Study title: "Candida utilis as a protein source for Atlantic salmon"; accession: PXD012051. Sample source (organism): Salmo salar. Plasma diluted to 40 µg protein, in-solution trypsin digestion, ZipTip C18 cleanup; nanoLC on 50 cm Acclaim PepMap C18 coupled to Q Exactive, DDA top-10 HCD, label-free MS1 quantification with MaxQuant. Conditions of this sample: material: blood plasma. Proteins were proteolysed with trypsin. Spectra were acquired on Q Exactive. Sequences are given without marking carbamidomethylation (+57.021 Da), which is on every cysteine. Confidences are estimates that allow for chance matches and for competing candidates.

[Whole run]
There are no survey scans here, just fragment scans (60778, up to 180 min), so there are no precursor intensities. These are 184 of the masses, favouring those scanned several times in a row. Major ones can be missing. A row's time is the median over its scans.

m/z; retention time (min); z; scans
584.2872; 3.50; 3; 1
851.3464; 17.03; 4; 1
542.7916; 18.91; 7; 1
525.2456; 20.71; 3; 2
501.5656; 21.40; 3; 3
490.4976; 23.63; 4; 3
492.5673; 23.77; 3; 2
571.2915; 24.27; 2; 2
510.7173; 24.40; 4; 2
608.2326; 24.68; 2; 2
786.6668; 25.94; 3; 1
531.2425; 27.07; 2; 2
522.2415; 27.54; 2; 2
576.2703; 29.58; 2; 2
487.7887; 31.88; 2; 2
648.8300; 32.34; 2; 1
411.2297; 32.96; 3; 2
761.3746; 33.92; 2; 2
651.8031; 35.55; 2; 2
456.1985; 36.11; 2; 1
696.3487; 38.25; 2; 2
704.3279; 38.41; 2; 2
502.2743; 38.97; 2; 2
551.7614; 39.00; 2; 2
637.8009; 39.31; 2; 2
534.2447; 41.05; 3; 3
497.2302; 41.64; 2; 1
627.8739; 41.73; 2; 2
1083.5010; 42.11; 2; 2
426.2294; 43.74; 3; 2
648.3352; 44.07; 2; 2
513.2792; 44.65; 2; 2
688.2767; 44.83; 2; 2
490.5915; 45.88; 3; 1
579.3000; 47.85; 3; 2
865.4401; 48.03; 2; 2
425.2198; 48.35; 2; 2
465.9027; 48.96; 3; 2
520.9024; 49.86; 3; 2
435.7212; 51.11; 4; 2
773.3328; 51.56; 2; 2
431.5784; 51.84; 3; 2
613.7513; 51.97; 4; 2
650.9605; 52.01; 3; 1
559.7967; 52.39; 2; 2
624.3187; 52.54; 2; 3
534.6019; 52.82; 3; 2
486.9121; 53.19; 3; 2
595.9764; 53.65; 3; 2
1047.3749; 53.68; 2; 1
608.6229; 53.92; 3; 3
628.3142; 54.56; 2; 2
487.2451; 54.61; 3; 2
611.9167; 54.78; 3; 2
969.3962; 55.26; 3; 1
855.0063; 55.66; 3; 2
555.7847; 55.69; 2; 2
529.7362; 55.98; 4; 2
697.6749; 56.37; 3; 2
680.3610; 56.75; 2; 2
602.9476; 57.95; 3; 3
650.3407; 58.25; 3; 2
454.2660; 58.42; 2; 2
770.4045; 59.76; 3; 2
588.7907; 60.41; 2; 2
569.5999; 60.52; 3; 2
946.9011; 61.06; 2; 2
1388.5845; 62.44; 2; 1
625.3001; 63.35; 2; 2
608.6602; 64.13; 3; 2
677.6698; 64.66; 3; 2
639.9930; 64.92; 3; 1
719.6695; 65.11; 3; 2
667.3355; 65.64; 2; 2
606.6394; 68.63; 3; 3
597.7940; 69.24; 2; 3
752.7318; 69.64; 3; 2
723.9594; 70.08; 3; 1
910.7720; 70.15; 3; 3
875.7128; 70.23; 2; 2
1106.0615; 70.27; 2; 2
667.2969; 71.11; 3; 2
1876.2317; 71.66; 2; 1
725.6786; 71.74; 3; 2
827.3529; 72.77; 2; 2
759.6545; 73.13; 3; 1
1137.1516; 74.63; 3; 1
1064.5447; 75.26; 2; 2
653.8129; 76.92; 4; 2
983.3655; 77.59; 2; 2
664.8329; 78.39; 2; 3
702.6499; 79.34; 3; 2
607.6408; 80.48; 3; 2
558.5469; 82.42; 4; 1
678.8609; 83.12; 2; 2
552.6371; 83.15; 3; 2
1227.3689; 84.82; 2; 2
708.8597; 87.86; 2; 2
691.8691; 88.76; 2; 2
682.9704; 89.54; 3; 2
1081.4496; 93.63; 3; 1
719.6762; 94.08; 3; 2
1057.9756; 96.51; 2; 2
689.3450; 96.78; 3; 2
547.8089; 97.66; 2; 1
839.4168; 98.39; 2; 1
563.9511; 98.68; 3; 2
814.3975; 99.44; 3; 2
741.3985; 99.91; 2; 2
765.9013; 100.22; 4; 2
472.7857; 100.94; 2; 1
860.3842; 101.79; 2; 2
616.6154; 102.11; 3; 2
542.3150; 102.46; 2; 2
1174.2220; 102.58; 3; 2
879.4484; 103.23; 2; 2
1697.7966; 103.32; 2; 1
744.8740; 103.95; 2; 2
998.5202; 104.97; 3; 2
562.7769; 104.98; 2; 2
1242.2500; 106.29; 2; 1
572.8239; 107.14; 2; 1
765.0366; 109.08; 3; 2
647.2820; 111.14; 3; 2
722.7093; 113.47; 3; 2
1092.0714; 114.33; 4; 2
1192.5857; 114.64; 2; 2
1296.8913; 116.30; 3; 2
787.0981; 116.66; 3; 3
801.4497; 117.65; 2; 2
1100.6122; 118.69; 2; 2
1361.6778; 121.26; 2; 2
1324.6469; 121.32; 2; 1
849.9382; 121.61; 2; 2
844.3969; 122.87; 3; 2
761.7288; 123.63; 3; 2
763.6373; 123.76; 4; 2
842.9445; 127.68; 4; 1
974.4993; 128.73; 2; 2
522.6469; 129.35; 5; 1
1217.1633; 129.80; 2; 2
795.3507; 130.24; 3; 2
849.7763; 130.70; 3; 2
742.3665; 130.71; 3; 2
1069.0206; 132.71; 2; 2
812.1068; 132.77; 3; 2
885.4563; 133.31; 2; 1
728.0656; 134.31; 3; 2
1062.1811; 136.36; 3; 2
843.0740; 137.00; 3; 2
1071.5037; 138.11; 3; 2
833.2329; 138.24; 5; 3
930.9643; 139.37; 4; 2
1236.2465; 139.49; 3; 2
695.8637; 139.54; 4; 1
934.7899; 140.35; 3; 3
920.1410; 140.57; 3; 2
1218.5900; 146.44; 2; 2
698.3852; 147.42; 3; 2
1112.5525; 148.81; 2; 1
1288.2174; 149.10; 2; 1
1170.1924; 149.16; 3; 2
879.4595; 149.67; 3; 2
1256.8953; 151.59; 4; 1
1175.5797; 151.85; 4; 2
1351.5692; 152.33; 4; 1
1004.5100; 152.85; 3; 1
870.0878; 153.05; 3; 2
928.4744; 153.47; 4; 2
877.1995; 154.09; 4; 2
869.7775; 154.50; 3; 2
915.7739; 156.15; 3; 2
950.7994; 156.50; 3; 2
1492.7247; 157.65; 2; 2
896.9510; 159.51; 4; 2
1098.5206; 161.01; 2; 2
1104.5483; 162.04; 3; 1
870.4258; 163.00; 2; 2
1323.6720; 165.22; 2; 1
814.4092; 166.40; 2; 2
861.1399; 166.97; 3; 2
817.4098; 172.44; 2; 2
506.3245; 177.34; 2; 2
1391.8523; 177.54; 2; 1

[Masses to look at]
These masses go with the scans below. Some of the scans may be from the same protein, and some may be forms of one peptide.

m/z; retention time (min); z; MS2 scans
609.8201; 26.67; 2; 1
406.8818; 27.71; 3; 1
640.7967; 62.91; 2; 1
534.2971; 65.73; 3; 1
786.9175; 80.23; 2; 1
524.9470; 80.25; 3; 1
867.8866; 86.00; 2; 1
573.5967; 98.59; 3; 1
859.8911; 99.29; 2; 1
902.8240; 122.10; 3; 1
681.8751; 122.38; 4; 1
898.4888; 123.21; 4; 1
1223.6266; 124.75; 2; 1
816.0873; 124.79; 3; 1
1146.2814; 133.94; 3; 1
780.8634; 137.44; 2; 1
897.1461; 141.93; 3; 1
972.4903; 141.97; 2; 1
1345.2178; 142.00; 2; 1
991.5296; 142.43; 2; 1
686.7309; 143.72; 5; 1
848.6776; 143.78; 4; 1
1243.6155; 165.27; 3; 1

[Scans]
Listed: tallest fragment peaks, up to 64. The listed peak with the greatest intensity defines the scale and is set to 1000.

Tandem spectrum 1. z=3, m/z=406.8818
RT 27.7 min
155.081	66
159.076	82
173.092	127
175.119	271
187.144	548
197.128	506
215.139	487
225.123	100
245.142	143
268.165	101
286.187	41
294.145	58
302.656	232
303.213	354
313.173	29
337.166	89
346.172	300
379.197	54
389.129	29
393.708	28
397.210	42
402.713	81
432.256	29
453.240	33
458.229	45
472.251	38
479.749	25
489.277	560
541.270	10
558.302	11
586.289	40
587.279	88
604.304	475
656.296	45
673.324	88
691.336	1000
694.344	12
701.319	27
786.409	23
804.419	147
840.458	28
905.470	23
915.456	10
ID: ELATLSN(deam)GEKR
Conf.: secure, 99%
Protein: Apolipoprotein B-100 isoform X1 (apobb.1, A0A1S3M8X5)
What each peak is: {"691.34": "y6", "489.28": "y4", "215.14": "a2", "604.30": "y5", "303.21": "y2", "346.17": "y6^2+", "175.12": "y1", "302.66": "y5^2+", "804.42": "y7", "245.14": "y4^2+", "173.09": "int. AT", "225.12": "b2-H2O", "337.17": "y6-H2O^2+", "673.32": "y6-H2O", "587.28": "y5-NH3", "402.71": "y7^2+", "155.08": "int. AT-H2O", "294.15": "y5-NH3^2+", "397.21": "b4-H2O", "286.19": "y2-NH3", "586.29": "y5-H2O", "472.25": "y4-NH3", "453.24": "y8^2+", "432.26": "y3", "389.13": "int. SN(deam)GE", "393.71": "y7-H2O^2+", "479.75": "y9-H2O^2+", "786.41": "y7-H2O", "905.47": "y8"}

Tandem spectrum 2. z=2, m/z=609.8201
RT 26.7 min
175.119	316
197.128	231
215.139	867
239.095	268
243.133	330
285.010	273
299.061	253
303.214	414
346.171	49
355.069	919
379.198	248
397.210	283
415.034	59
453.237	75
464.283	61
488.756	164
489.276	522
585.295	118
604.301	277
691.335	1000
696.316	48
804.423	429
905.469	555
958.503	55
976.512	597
Same neutral mass as scan 1, in a different charge state. Recurring here: scan 1's y2, y4, y5, y6, y6^2+, y7, y8 and y8^2+.
ID: ELATLSN(deam)GEKR
Conf.: secure, 99%
Protein: Apolipoprotein B-100 isoform X1 (apobb.1, A0A1S3M8X5)
What each peak is: {"691.34": "y6", "215.14": "a2", "976.51": "y9", "905.47": "y8", "489.28": "y4", "804.42": "y7", "303.21": "y2", "243.13": "b2", "175.12": "y1", "397.21": "b4-H2O", "604.30": "y5", "488.76": "y9^2+", "453.24": "y8^2+", "958.50": "y9-H2O", "346.17": "y6^2+"}

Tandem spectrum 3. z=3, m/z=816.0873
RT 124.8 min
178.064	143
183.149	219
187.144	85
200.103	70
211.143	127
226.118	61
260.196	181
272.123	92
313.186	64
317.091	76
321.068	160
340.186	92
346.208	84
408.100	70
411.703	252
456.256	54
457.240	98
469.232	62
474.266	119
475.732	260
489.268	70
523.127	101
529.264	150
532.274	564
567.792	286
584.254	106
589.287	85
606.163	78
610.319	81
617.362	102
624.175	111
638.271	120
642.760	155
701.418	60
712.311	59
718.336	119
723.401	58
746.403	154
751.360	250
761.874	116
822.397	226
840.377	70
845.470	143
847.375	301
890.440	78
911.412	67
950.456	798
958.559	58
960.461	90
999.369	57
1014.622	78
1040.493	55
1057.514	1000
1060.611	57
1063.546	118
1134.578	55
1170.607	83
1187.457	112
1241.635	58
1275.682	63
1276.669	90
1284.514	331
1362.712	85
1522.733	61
ID: DPQPAELAQLAAALPIEEDQQAK
Conf.: secure, 98%
Protein: Apolipoprotein B-100 isoform X1 (apobb.1, A0A1S3M8X5)
What each peak is: {"1057.51": "y9", "950.46": "b9", "847.38": "y7", "751.36": "b7", "822.40": "b8", "183.15": "int. LP-CO", "529.26": "y9^2+", "211.14": "int. LP", "638.27": "b6", "474.27": "y4", "718.34": "y6", "1063.55": "b10", "584.25": "int. PIEED", "457.24": "y4-NH3", "340.19": "int. PIE", "960.46": "y8", "589.29": "y5", "346.21": "y3", "1170.61": "y10", "610.32": "int. PAELAQ", "200.10": "int. AQ", "313.19": "int. LAQ", "226.12": "int. PQ", "712.31": "int. PIEEDQ", "1241.64": "y11", "1134.58": "b11", "1040.49": "y9-NH3", "456.26": "y4-H2O"}

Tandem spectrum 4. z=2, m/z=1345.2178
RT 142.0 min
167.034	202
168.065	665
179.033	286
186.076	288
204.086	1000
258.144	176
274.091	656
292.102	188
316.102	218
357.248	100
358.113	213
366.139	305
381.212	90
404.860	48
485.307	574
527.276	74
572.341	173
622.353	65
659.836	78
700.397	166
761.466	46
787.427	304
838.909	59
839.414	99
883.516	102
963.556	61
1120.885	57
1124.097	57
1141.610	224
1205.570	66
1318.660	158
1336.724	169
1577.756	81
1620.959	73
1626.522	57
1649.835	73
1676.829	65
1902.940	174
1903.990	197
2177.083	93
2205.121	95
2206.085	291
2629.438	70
ID: (pyro)-QTPVPEEGREVLMQVILSGASPLQK
Conf.: uncertain, 45%
Lower-ranked matches: (pyro)-QTPVPEEGREVLMQVLLSGASPLQK, uncertain, 45%
Protein: Apolipoprotein B-100 isoform X1 (apobb.1, A0A1S3M8X5)
What each peak is, assuming the first: {"485.31": "y4", "787.43": "y8", "258.14": "y2-NH3", "572.34": "y5", "700.40": "y7", "1318.66": "b12", "839.41": "b15^2+ isotope", "2205.12": "b21", "1577.76": "b14", "659.84": "b12^2+", "1205.57": "b11", "1676.83": "b15", "963.56": "y18^2+", "838.91": "b15^2+"}

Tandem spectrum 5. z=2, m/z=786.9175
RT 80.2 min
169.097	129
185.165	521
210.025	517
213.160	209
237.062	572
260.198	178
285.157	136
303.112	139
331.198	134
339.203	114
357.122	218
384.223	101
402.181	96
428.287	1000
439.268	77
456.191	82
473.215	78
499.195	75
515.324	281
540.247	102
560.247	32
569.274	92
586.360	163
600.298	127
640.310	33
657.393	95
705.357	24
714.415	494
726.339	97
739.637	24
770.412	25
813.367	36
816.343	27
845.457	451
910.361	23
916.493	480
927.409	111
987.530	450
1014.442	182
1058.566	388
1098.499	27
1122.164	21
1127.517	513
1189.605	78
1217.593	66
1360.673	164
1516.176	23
ID: VIGNMAAAMGAASPALK
Conf.: secure, 99%
Protein: Apolipoprotein B-100 isoform X1 (apobb.1, A0A1S3M8X5)
What each peak is: {"428.29": "y4", "185.17": "a2", "714.42": "y8", "916.49": "y10", "845.46": "y9", "987.53": "y11", "1058.57": "y12", "515.32": "y5", "213.16": "b2", "260.20": "y2", "1360.67": "y15", "586.36": "y6", "303.11": "int. GNM", "285.16": "int. IGN", "169.10": "int. PA", "384.22": "b4", "657.39": "y7", "569.27": "b6-NH3", "1189.61": "y13", "640.31": "b7-NH3"}

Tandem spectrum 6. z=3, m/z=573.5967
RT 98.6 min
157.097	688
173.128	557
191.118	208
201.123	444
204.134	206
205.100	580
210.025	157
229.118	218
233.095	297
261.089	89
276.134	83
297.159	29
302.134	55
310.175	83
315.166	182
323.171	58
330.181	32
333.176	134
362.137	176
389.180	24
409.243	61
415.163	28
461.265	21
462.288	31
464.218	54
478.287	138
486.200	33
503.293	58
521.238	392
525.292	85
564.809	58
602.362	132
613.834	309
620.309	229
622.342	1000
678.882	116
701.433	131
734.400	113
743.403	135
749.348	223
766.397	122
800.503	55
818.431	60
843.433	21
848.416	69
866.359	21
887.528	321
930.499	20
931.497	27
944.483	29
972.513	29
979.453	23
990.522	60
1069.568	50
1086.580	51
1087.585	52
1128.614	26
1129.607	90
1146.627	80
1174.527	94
ID: AFGYSVDMVEVGMEGK
Conf.: secure, 99%
Protein: Apolipoprotein B-100 isoform X1 (apobb.1, A0A1S3M8X5)
What each peak is: {"521.24": "y5", "620.31": "y6", "749.35": "y7", "191.12": "a2", "204.13": "y2", "315.17": "y3-H2O", "333.18": "y3", "276.13": "b3", "848.42": "y8", "302.13": "int. SVD", "464.22": "y4", "979.45": "y9"}

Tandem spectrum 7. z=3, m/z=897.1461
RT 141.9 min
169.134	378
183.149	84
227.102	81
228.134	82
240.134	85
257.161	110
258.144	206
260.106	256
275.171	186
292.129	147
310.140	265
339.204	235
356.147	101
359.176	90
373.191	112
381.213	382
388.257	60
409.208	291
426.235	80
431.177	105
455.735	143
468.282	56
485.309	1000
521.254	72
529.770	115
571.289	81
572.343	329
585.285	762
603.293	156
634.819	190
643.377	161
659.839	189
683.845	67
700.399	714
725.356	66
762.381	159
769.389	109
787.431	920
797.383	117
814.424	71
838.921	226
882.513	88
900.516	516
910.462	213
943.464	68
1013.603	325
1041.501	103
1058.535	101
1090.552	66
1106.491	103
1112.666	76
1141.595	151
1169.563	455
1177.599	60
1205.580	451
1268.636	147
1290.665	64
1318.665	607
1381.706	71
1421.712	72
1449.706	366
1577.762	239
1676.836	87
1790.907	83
ID: (pyro)-QTPVPEEGREVLMQVILSGASPLQK
Conf.: uncertain, 50%
Lower-ranked matches: (pyro)-QTPVPEEGREVLMQVLLSGASPLQK, uncertain, 50%
Protein: Apolipoprotein B-100 isoform X1 (apobb.1, A0A1S3M8X5)
What each peak is, assuming the first: {"485.31": "y4", "787.43": "y8", "700.40": "y7", "1318.67": "b12", "900.52": "y9", "1205.58": "b11", "381.21": "a4", "1449.71": "b13", "572.34": "y5", "1013.60": "y10", "409.21": "b4", "310.14": "b3", "260.11": "int. MQ", "1577.76": "b14", "339.20": "int. PLQ", "838.92": "b15^2+", "258.14": "y2-NH3", "659.84": "b12^2+", "275.17": "y2", "643.38": "y6", "603.29": "b11^2+", "292.13": "b3-H2O", "373.19": "int. LMQ", "257.16": "y2-H2O", "356.15": "int. PEE", "359.18": "int. MQV", "882.51": "y9-H2O", "1676.84": "b15", "228.13": "int. QV", "227.10": "int. PE", "426.24": "int. SPLQ", "1112.67": "y11", "1421.71": "a13", "725.36": "b13^2+", "1290.67": "a12", "388.26": "y3", "468.28": "y4-NH3"}

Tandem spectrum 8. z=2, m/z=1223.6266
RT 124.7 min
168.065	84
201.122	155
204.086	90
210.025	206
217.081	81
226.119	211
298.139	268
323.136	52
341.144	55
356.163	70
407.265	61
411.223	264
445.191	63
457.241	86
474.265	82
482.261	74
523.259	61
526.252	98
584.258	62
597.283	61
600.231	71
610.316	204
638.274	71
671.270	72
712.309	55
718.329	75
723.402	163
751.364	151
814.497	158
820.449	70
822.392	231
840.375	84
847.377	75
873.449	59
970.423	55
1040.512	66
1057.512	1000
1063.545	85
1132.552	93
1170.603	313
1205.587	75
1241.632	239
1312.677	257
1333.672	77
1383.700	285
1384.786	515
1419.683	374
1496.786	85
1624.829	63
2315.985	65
Same neutral mass as scan 3, in a different charge state and at about the same time. The peaks in common include scan 3's b8, b10, y4, y6, y7, y9, y10 and y11.
ID: DPQPAELAQLAAALPIEEDQQAK
Conf.: secure, 99%
Protein: Apolipoprotein B-100 isoform X1 (apobb.1, A0A1S3M8X5)
What each peak is: {"1057.51": "y9", "1170.60": "y10", "1383.70": "y13", "298.14": "int. PAE", "411.22": "int. PAEL", "1312.68": "y12", "1241.63": "y11", "822.39": "b8", "226.12": "int. PQ", "610.32": "int. PAELAQ", "201.12": "y2-NH3", "751.36": "b7", "457.24": "y4-NH3", "1496.79": "y14", "1063.55": "b10", "474.27": "y4", "847.38": "y7", "718.33": "y6", "482.26": "int. PAELA", "638.27": "b6", "1624.83": "y15", "584.26": "int. PIEED", "341.14": "b3", "712.31": "int. PIEEDQ", "323.14": "b3-H2O"}

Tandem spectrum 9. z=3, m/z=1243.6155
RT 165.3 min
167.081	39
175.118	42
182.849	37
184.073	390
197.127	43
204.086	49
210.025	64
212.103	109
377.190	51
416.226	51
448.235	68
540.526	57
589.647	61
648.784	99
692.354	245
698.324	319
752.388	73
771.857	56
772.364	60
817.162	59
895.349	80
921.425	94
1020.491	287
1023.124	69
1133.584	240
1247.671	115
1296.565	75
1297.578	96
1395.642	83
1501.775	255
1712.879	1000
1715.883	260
ID: TFDNSAFEVDAVVFAMGLVPNPSALLVNDMLAMAR picked at isotope +3
Conf.: probable, 90%
Protein: Apolipoprotein B-100 isoform X1 (apobb.1, A0A1S3M8X5)
What each peak is: {"1712.88": "y16", "1020.49": "y9", "1501.78": "y14", "692.35": "y6", "1133.58": "y10", "212.10": "int. PN", "1297.58": "b12 isotope", "921.43": "y8", "1395.64": "b13", "895.35": "b8-NH3", "1296.57": "b12", "448.24": "y4", "377.19": "y3", "197.13": "int. VP", "175.12": "y1"}

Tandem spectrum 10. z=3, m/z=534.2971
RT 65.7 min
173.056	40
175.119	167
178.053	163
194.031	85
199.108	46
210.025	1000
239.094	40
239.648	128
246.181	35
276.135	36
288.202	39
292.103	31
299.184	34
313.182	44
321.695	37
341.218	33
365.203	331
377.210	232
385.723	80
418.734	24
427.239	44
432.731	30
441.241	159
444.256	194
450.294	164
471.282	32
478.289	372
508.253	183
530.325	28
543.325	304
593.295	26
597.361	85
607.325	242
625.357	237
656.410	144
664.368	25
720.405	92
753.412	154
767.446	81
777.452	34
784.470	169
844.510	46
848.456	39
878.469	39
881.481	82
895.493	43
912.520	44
ID: RAHLFQQLVSM(ox)VR
Conf.: secure, 99%
Protein: Apolipoprotein B-100 isoform X1 (apobb.1, A0A1S3M8X5)
What each peak is: {"478.29": "b4", "365.20": "b3", "543.33": "y5-CH4SO", "607.33": "y5", "625.36": "b5", "377.21": "b6^2+", "444.26": "y4-CH4SO", "508.25": "y4", "784.47": "y7-CH4SO", "175.12": "y1", "450.29": "a4", "441.24": "b7^2+", "753.41": "b6", "656.41": "y6-CH4SO", "239.65": "b4^2+", "720.41": "y6", "597.36": "a5", "881.48": "b7", "912.52": "y8-CH4SO", "313.18": "b5^2+", "848.46": "y7", "276.14": "int. FQ", "341.22": "int. QLV", "432.73": "b7-NH3^2+"}

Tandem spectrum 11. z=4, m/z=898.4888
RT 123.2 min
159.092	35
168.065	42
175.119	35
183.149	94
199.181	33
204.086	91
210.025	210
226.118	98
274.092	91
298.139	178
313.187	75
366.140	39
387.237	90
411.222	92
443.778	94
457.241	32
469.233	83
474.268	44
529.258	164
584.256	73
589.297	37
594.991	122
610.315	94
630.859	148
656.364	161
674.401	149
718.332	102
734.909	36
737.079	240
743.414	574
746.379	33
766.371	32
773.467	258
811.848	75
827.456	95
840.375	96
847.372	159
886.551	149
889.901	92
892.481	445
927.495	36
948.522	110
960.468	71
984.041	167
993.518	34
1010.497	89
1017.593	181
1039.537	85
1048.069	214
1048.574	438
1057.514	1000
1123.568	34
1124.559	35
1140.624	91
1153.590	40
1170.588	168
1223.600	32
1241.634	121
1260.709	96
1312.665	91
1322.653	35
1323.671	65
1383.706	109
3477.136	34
Against scan 3, this peptide measures about 1144.69 Da heavier. Shared peaks include that scan's y5, y6, y7, y8, y9, y9^2+, y10 and y11.
ID: RVAAYLVLMKDPQPAELAQLAAALPIEEDQQAK
Conf.: secure, 99%
Protein: Apolipoprotein B-100 isoform X1 (apobb.1, A0A1S3M8X5)
What each peak is: {"1057.51": "y9", "743.41": "b13^2+", "1048.57": "b19^2+ isotope", "773.47": "b7", "1048.07": "b19^2+", "1017.59": "b9", "298.14": "int. PAE", "1170.59": "y10", "984.04": "b18^2+", "529.26": "y9^2+", "656.36": "b18^3+", "847.37": "y7", "674.40": "b6", "886.55": "b8", "630.86": "b11^2+", "594.99": "b16^3+", "1241.63": "y11", "948.52": "b17^2+", "1383.71": "y13", "718.33": "y6", "226.12": "int. PQ", "1260.71": "b11", "827.46": "b15^2+", "610.32": "int. PAELAQ", "443.78": "b8^2+", "411.22": "int. PAEL", "1312.67": "y12", "387.24": "b7^2+", "313.19": "int. LAQ", "584.26": "int. PIEED", "960.47": "y8", "474.27": "y4", "1153.59": "y10-NH3", "589.30": "y5", "734.91": "b13-NH3^2+", "457.24": "y4-NH3"}

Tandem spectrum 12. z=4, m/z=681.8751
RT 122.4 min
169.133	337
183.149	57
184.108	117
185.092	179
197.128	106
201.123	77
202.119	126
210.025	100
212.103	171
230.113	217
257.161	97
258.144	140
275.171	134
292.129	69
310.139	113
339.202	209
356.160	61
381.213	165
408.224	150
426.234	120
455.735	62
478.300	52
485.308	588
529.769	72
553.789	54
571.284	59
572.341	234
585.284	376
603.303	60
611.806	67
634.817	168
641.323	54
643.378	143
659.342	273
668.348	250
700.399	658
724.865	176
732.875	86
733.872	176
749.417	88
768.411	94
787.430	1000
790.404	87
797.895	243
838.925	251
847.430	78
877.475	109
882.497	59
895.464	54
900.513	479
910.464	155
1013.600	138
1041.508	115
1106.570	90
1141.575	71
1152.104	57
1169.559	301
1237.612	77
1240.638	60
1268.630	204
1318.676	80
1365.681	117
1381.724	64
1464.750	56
ID: QTPVPEEGREVLM(ox)QVILSGASPLQK picked at isotope +2
Conf.: uncertain, 45%
Lower-ranked matches: QTPVPEEGREVLM(ox)QVLLSGASPLQK picked at isotope +2, uncertain, 45%
Protein: Apolipoprotein B-100 isoform X1 (apobb.1, A0A1S3M8X5)
What each peak is, assuming the first: {"787.43": "y8", "700.40": "y7", "485.31": "y4", "900.51": "y9", "169.13": "int. PV-CO", "659.34": "b12-H2O^2+", "668.35": "b12^2+", "572.34": "y5", "230.11": "b2", "339.20": "int. PLQ", "185.09": "int. SP", "212.10": "b2-H2O", "408.22": "b4-H2O", "643.38": "y6", "258.14": "y2-NH3", "1013.60": "y10", "275.17": "y2", "202.12": "a2", "426.23": "b4", "310.14": "b3-NH3", "197.13": "int. PV", "257.16": "y2-H2O", "201.12": "int. LS", "611.81": "b11^2+", "882.50": "y9-H2O"}

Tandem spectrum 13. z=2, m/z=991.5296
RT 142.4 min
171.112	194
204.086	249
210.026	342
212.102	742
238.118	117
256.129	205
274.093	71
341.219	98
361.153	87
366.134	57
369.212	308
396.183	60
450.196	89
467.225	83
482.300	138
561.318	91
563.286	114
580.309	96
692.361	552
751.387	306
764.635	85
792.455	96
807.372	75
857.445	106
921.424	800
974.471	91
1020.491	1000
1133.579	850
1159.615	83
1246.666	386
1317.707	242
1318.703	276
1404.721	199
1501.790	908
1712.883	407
ID: GLVPNPSALLVNDMLAMAR
Conf.: secure, 99%
Protein: Apolipoprotein B-100 isoform X1 (apobb.1, A0A1S3M8X5)
What each peak is: {"1020.49": "y9", "1501.79": "y14", "1133.58": "y10", "921.42": "y8", "212.10": "int. PN", "692.36": "y6", "1712.88": "y16", "1246.67": "y11", "369.21": "int. PSAL", "751.39": "y14^2+", "1318.70": "y12 isotope", "1317.71": "y12", "256.13": "int. PSA", "1404.72": "y13", "171.11": "b2", "482.30": "int. PSALL", "238.12": "int. PSA-H2O", "580.31": "int. PNPSAL", "561.32": "y5", "467.23": "int. PNPSA", "807.37": "y7"}

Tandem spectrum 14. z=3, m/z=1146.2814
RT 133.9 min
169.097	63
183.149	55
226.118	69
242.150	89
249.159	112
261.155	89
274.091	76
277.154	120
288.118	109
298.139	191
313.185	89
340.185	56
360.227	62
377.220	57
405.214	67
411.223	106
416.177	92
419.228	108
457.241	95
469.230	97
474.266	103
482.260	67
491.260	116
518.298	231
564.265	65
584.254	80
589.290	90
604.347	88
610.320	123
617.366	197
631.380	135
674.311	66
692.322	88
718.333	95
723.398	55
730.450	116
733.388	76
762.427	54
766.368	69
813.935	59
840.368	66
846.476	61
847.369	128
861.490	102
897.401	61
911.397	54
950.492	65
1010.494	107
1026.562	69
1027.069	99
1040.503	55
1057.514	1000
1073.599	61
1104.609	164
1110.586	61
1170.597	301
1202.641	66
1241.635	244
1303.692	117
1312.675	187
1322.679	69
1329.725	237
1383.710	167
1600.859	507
ID: VAAYLVLMKDPQPAELAQLAAALPIEEDQQAK picked at isotope +2
Conf.: secure, 99%
Protein: Apolipoprotein B-100 isoform X1 (apobb.1, A0A1S3M8X5)
What each peak is: {"1057.51": "y9", "1170.60": "y10", "1241.64": "y11", "1329.73": "b12", "518.30": "b5", "617.37": "b6", "298.14": "int. PAE", "1312.68": "y12", "1383.71": "y13", "1104.61": "b10", "610.32": "int. PAELAQ", "277.15": "int. YL", "730.45": "b7", "249.16": "int. YL-CO", "419.23": "int. AAYL", "411.22": "int. PAEL", "474.27": "y4", "861.49": "b8", "1027.07": "b19^2+ isotope", "469.23": "int. PIEE", "718.33": "y6", "457.24": "y4-NH3", "589.29": "y5", "313.19": "int. LAQ", "242.15": "b3", "584.25": "int. PIEED", "1026.56": "b19^2+", "226.12": "int. PQ", "405.21": "b4", "482.26": "int. PAELA", "169.10": "int. PA", "813.94": "b15^2+", "377.22": "a4", "340.19": "int. PIE"}

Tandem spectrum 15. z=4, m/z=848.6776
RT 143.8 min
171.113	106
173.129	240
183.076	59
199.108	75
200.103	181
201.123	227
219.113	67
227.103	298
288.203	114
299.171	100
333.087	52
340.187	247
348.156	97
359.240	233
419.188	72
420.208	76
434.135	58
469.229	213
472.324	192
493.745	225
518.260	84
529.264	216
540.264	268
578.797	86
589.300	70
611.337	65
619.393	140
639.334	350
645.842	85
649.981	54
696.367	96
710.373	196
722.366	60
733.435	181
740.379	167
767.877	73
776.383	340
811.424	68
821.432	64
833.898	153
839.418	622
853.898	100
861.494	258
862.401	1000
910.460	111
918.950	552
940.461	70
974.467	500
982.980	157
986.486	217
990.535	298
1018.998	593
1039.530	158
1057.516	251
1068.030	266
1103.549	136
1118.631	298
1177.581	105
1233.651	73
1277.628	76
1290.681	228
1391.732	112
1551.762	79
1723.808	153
ID: VTPEIEAVAEFAVAQLGDCTGDKEQNFLALR
Conf.: secure, 99%
Protein: Apolipoprotein B-100 isoform X1 (apobb.1, A0A1S3M8X5)
What each peak is: {"862.40": "y15^2+", "918.95": "y16^2+", "974.47": "y17-NH3^2+", "639.33": "int. PEIEAV", "776.38": "y13^2+", "990.54": "y8", "227.10": "int. PE", "1118.63": "y9", "540.26": "int. PEIEA", "1068.03": "y19^2+", "861.49": "y7", "340.19": "int. PEI", "173.13": "a2", "359.24": "y3", "1290.68": "y11", "201.12": "b2", "469.23": "int. PEIE", "472.32": "y4", "200.10": "int. AQ", "733.44": "y6", "740.38": "b7", "1039.53": "b10", "982.98": "y17^2+", "1723.81": "y15", "833.90": "y14^2+", "619.39": "y5", "1103.55": "y20^2+", "288.20": "y2", "1391.73": "y12", "171.11": "int. AV", "299.17": "int. VAQ", "853.90": "y15-NH3^2+", "348.16": "int. AEF", "696.37": "y12^2+", "645.84": "y11^2+", "1551.76": "y13", "199.11": "int. TP", "767.88": "y13-NH3^2+", "1233.65": "y10", "219.11": "int. FA", "821.43": "b8-H2O", "722.37": "b7-H2O", "434.14": "int. GDCT", "333.09": "int. GDC"}

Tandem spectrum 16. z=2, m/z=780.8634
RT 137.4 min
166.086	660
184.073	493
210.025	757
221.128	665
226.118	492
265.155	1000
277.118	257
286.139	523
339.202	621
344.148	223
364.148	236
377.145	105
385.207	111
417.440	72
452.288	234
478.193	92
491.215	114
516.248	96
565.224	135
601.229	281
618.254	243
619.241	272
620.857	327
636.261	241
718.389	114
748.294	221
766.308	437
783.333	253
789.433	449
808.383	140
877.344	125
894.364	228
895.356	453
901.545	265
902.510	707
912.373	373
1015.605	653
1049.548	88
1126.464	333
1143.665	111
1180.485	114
ID: TFDNSAFEVDAVVF
Conf.: secure, 99%
Protein: Apolipoprotein B-100 isoform X1 (apobb.1, A0A1S3M8X5)
What each peak is: {"265.16": "y2", "221.13": "a2", "166.09": "y1", "286.14": "int. VDA", "766.31": "b7-NH3", "912.37": "b8", "1126.46": "b10", "619.24": "b6-NH3", "277.12": "int. FE", "783.33": "b7", "618.25": "b6-H2O", "636.26": "b6", "364.15": "b3", "894.36": "b8-H2O", "565.22": "b5", "491.22": "int. FEVD", "1180.49": "b11-NH3", "385.21": "int. VDAV", "377.15": "int. FDN", "478.19": "b4"}

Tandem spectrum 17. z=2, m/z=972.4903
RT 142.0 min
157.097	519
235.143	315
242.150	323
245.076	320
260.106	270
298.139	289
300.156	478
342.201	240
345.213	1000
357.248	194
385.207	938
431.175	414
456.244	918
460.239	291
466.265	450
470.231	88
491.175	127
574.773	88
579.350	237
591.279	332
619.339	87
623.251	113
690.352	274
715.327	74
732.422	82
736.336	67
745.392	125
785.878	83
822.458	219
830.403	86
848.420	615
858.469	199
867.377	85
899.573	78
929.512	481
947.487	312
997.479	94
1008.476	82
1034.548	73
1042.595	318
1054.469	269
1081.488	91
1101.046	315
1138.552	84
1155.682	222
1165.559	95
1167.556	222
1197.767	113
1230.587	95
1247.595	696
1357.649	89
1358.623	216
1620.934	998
ID: (carb)-ILDALQGNEVGTVMDPTK
Conf.: probable, 90%
Protein: Apolipoprotein B-100 isoform X1 (apobb.1, A0A1S3M8X5)
What each peak is: {"345.21": "y3", "385.21": "b3", "456.24": "b4", "1247.60": "y12", "848.42": "y8", "157.10": "b1", "300.16": "int. LDA", "591.28": "y5", "242.15": "int. LQ", "947.49": "y9", "460.24": "y4", "690.35": "y6", "1358.62": "y13-NH3", "997.48": "b9", "1357.65": "y13-H2O", "830.40": "y8-H2O"}

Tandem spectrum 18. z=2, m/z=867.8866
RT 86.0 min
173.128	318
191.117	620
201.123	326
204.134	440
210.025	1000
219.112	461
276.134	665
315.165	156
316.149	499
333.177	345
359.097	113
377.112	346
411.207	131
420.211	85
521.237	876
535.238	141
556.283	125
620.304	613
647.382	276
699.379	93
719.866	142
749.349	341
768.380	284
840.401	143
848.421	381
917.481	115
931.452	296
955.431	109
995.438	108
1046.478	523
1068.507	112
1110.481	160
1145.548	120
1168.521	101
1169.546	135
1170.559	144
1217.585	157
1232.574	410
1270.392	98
Compared with scan 6, the neutral mass is about 15.99 Da heavier. Shared peaks include that scan's b3, y2, y3, y5, y6, y7 and y8.
ID: AFGYSVDM(ox)VEVGMEGK
Conf.: secure, 99%
Protein: Apolipoprotein B-100 isoform X1 (apobb.1, A0A1S3M8X5)
What each peak is: {"521.24": "y5", "276.13": "b3", "191.12": "a2", "620.30": "y6", "1046.48": "y10-CH4SO", "316.15": "y3-NH3", "219.11": "b2", "204.13": "y2", "1232.57": "y12-CH4SO", "848.42": "y8", "333.18": "y3", "749.35": "y7", "931.45": "y9-CH4SO", "1110.48": "y10", "315.17": "y3-H2O", "1145.55": "y11-CH4SO"}

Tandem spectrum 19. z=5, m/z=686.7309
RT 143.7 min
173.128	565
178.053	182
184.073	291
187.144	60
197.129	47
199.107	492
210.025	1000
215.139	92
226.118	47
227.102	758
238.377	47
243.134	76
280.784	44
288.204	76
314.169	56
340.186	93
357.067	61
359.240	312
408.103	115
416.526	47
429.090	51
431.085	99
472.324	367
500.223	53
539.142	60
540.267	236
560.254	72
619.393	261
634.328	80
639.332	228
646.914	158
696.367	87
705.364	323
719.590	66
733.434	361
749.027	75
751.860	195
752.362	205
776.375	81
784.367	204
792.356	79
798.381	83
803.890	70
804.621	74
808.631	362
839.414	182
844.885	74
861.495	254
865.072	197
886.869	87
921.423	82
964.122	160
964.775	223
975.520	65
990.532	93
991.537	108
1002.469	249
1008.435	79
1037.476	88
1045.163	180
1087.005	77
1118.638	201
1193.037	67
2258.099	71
ID: VTPEIEAVAEFAVAQLGDCTGDKEQNFLALR and a calcium ion in place of two protons (+37.947 Da), position not fixed by the fragments
Conf.: uncertain, 40%
Protein: Apolipoprotein B-100 isoform X1 (apobb.1, A0A1S3M8X5), if the peptide is right
What each peak is: {"173.13": "a2", "472.32": "y4", "733.43": "y6", "359.24": "y3", "619.39": "y5", "861.50": "y7", "540.27": "int. PEIEA", "639.33": "int. PEIEAV", "1118.64": "y9", "964.12": "y26^3+", "991.54": "y8 isotope", "340.19": "int. PEI", "990.53": "y8", "1037.48": "y18^2+", "696.37": "y12^2+", "776.38": "y13^2+", "1087.01": "y19^2+", "288.20": "y2", "314.17": "int. IEA"}

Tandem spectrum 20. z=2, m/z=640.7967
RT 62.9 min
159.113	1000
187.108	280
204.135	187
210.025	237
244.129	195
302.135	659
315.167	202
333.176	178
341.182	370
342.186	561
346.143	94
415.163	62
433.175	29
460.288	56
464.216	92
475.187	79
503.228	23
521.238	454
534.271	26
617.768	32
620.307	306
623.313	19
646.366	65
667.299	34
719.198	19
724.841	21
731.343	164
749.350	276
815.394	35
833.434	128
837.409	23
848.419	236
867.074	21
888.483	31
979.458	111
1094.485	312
Compared with scan 6, the neutral mass is about 438.19 Da lighter. Shared peaks include that scan's y2, y3, y4, y5, y6, y7, y8 and y9.
ID: SVDMVEVGMEGK
Conf.: secure, 99%
Protein: Apolipoprotein B-100 isoform X1 (apobb.1, A0A1S3M8X5)
What each peak is: {"159.11": "a2", "302.14": "b3", "521.24": "y5", "1094.49": "y10", "620.31": "y6", "187.11": "b2", "749.35": "y7", "848.42": "y8", "315.17": "y3-H2O", "204.14": "y2", "333.18": "y3", "731.34": "y7-H2O", "979.46": "y9", "346.14": "int. VDM", "464.22": "y4", "475.19": "int. DMVE", "415.16": "b4-H2O", "433.18": "b4", "503.23": "y5-H2O"}

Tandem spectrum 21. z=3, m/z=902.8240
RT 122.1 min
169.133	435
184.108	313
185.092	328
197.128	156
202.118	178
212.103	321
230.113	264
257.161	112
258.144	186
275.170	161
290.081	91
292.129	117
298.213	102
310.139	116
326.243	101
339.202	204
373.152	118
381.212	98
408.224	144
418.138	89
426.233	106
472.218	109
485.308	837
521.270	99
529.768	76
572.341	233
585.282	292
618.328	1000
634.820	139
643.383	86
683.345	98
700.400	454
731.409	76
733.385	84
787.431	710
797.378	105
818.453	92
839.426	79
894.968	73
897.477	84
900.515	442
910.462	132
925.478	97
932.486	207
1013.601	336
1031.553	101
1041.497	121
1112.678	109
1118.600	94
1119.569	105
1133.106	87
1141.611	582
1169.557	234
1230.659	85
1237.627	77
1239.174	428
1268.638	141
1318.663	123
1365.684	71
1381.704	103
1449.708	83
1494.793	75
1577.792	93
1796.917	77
ID: QTPVPEEGREVLMQVILSGASPLQK
Conf.: uncertain, 45%
Lower-ranked matches: QTPVPEEGREVLMQVLLSGASPLQK, uncertain, 45%
Protein: Apolipoprotein B-100 isoform X1 (apobb.1, A0A1S3M8X5)
What each peak is, assuming the first: {"485.31": "y4", "787.43": "y8", "700.40": "y7", "900.52": "y9", "169.13": "int. PV-CO", "1239.17": "y23^2+", "1013.60": "y10", "185.09": "int. SP", "212.10": "b2-H2O", "230.11": "b2", "572.34": "y5", "339.20": "int. PLQ", "258.14": "y2-NH3", "202.12": "a2", "275.17": "y2", "197.13": "int. PV", "408.22": "b4-H2O", "1318.66": "b12-NH3", "310.14": "b3-NH3", "257.16": "y2-H2O", "1112.68": "y11", "472.22": "int. EEGR", "426.23": "b4", "326.24": "int. VIL", "643.38": "y6", "1230.66": "y23-NH3^2+", "1449.71": "b13-NH3", "894.97": "b16-H2O^2+"}

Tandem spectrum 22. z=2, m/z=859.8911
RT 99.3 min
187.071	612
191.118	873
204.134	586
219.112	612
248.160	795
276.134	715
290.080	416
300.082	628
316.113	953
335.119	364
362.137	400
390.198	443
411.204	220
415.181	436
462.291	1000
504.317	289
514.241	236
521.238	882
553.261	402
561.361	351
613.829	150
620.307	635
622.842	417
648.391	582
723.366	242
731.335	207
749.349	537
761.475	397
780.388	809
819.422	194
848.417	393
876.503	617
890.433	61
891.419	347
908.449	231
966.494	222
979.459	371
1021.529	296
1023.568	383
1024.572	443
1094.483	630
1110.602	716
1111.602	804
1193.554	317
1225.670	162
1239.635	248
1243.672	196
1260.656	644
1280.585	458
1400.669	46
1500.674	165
The same neutral mass as scan 6, at another charge. The peaks in common include that scan's b3, y2, y5, y6, y7, y8 and y9.
ID: AFGYSVDMVEVGMEGK
Conf.: secure, 99%
Protein: Apolipoprotein B-100 isoform X1 (apobb.1, A0A1S3M8X5)
What each peak is: {"521.24": "y5", "191.12": "a2", "276.13": "b3", "620.31": "y6", "1094.48": "y10", "219.11": "b2", "204.13": "y2", "749.35": "y7", "1280.59": "y12", "848.42": "y8", "979.46": "y9", "1193.55": "y11", "731.34": "y7-H2O", "1500.67": "y14"}
Looks chimeric with: DAEVVCGELGCGAPAALQGGLYGEGK, 3+, precursor 860.07. Ions: b2 187.07, b3 316.11, y4 390.20, b4 415.18, y5 553.26, y7 723.37, y8 780.39, y9 908.45, y10 1021.53, y13 1260.66

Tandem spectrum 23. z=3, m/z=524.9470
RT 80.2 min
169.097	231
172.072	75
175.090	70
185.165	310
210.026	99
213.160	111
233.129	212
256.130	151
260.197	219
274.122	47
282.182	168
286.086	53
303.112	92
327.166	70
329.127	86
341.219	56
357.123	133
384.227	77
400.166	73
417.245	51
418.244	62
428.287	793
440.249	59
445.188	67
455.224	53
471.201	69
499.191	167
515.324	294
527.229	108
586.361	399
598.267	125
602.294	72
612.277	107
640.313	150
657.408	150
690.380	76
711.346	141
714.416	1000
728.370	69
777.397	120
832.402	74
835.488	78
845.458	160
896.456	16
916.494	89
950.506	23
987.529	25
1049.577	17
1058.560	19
Same neutral mass as scan 5, at another charge and at about the same time. Recurring here: that scan's y4, y5, y6, y8, y9, y10, y11 and y12.
ID: VIGNMAAAMGAASPALK
Conf.: secure, 99%
Protein: Apolipoprotein B-100 isoform X1 (apobb.1, A0A1S3M8X5)
What each peak is: {"714.42": "y8", "428.29": "y4", "586.36": "y6", "185.17": "a2", "515.32": "y5", "169.10": "int. PA", "260.20": "y2", "282.18": "int. PAL", "845.46": "y9", "256.13": "int. ASP", "640.31": "b7-NH3", "711.35": "b8-NH3", "213.16": "b2", "303.11": "int. GNM", "916.49": "y10", "384.23": "b4", "172.07": "int. GN", "327.17": "int. AASP", "728.37": "b8", "274.12": "int. MAA", "987.53": "y11", "1058.56": "y12"}

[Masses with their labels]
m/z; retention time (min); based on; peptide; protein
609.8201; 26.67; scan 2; ELATLSN(deam)GEKR; apobb.1
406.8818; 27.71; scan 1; ELATLSN(deam)GEKR; apobb.1
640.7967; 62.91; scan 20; SVDMVEVGMEGK; apobb.1
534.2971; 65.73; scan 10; RAHLFQQLVSM(ox)VR; apobb.1
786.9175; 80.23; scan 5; VIGNMAAAMGAASPALK; apobb.1
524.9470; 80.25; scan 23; VIGNMAAAMGAASPALK; apobb.1
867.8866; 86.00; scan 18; AFGYSVDM(ox)VEVGMEGK; apobb.1
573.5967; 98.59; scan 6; AFGYSVDMVEVGMEGK; apobb.1
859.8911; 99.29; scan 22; AFGYSVDMVEVGMEGK; apobb.1
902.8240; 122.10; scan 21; QTPVPEEGREVLMQVILSGASPLQK (I or L uncertain); apobb.1
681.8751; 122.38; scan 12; QTPVPEEGREVLM(ox)QVILSGASPLQK picked at isotope +2 (I or L uncertain); apobb.1
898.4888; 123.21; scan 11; RVAAYLVLMKDPQPAELAQLAAALPIEEDQQAK; apobb.1
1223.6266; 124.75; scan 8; DPQPAELAQLAAALPIEEDQQAK; apobb.1
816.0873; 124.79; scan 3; DPQPAELAQLAAALPIEEDQQAK; apobb.1
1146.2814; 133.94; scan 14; VAAYLVLMKDPQPAELAQLAAALPIEEDQQAK picked at isotope +2; apobb.1
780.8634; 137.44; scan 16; TFDNSAFEVDAVVF; apobb.1
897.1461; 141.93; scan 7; (pyro)-QTPVPEEGREVLMQVILSGASPLQK (I or L uncertain); apobb.1
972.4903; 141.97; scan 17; (carb)-ILDALQGNEVGTVMDPTK; apobb.1
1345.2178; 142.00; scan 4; (pyro)-QTPVPEEGREVLMQVILSGASPLQK (I or L uncertain); apobb.1
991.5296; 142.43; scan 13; GLVPNPSALLVNDMLAMAR; apobb.1
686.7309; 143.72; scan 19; VTPEIEAVAEFAVAQLGDCTGDKEQNFLALR + a calcium ion in place of two protons (+37.947 Da) (site open) (only a guess); apobb.1, if the peptide is right
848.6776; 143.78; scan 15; VTPEIEAVAEFAVAQLGDCTGDKEQNFLALR; apobb.1
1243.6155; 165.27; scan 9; TFDNSAFEVDAVVFAMGLVPNPSALLVNDMLAMAR picked at isotope +3; apobb.1

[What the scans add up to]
- Scans 1, 2, 3, 4, 5, 6, 7, 8, 9, 10, 11, 12, 13, 14, 15, 16, 17, 18, 20, 21, 22 and 23: 14 peptides of Apolipoprotein B-100 isoform X1 (apobb.1, A0A1S3M8X5). These scans cover residues 320-342, 386-420, 445-492, 518-575, 600-617 and 651-666 of its 3630 residues. Scan 19 may belong here too.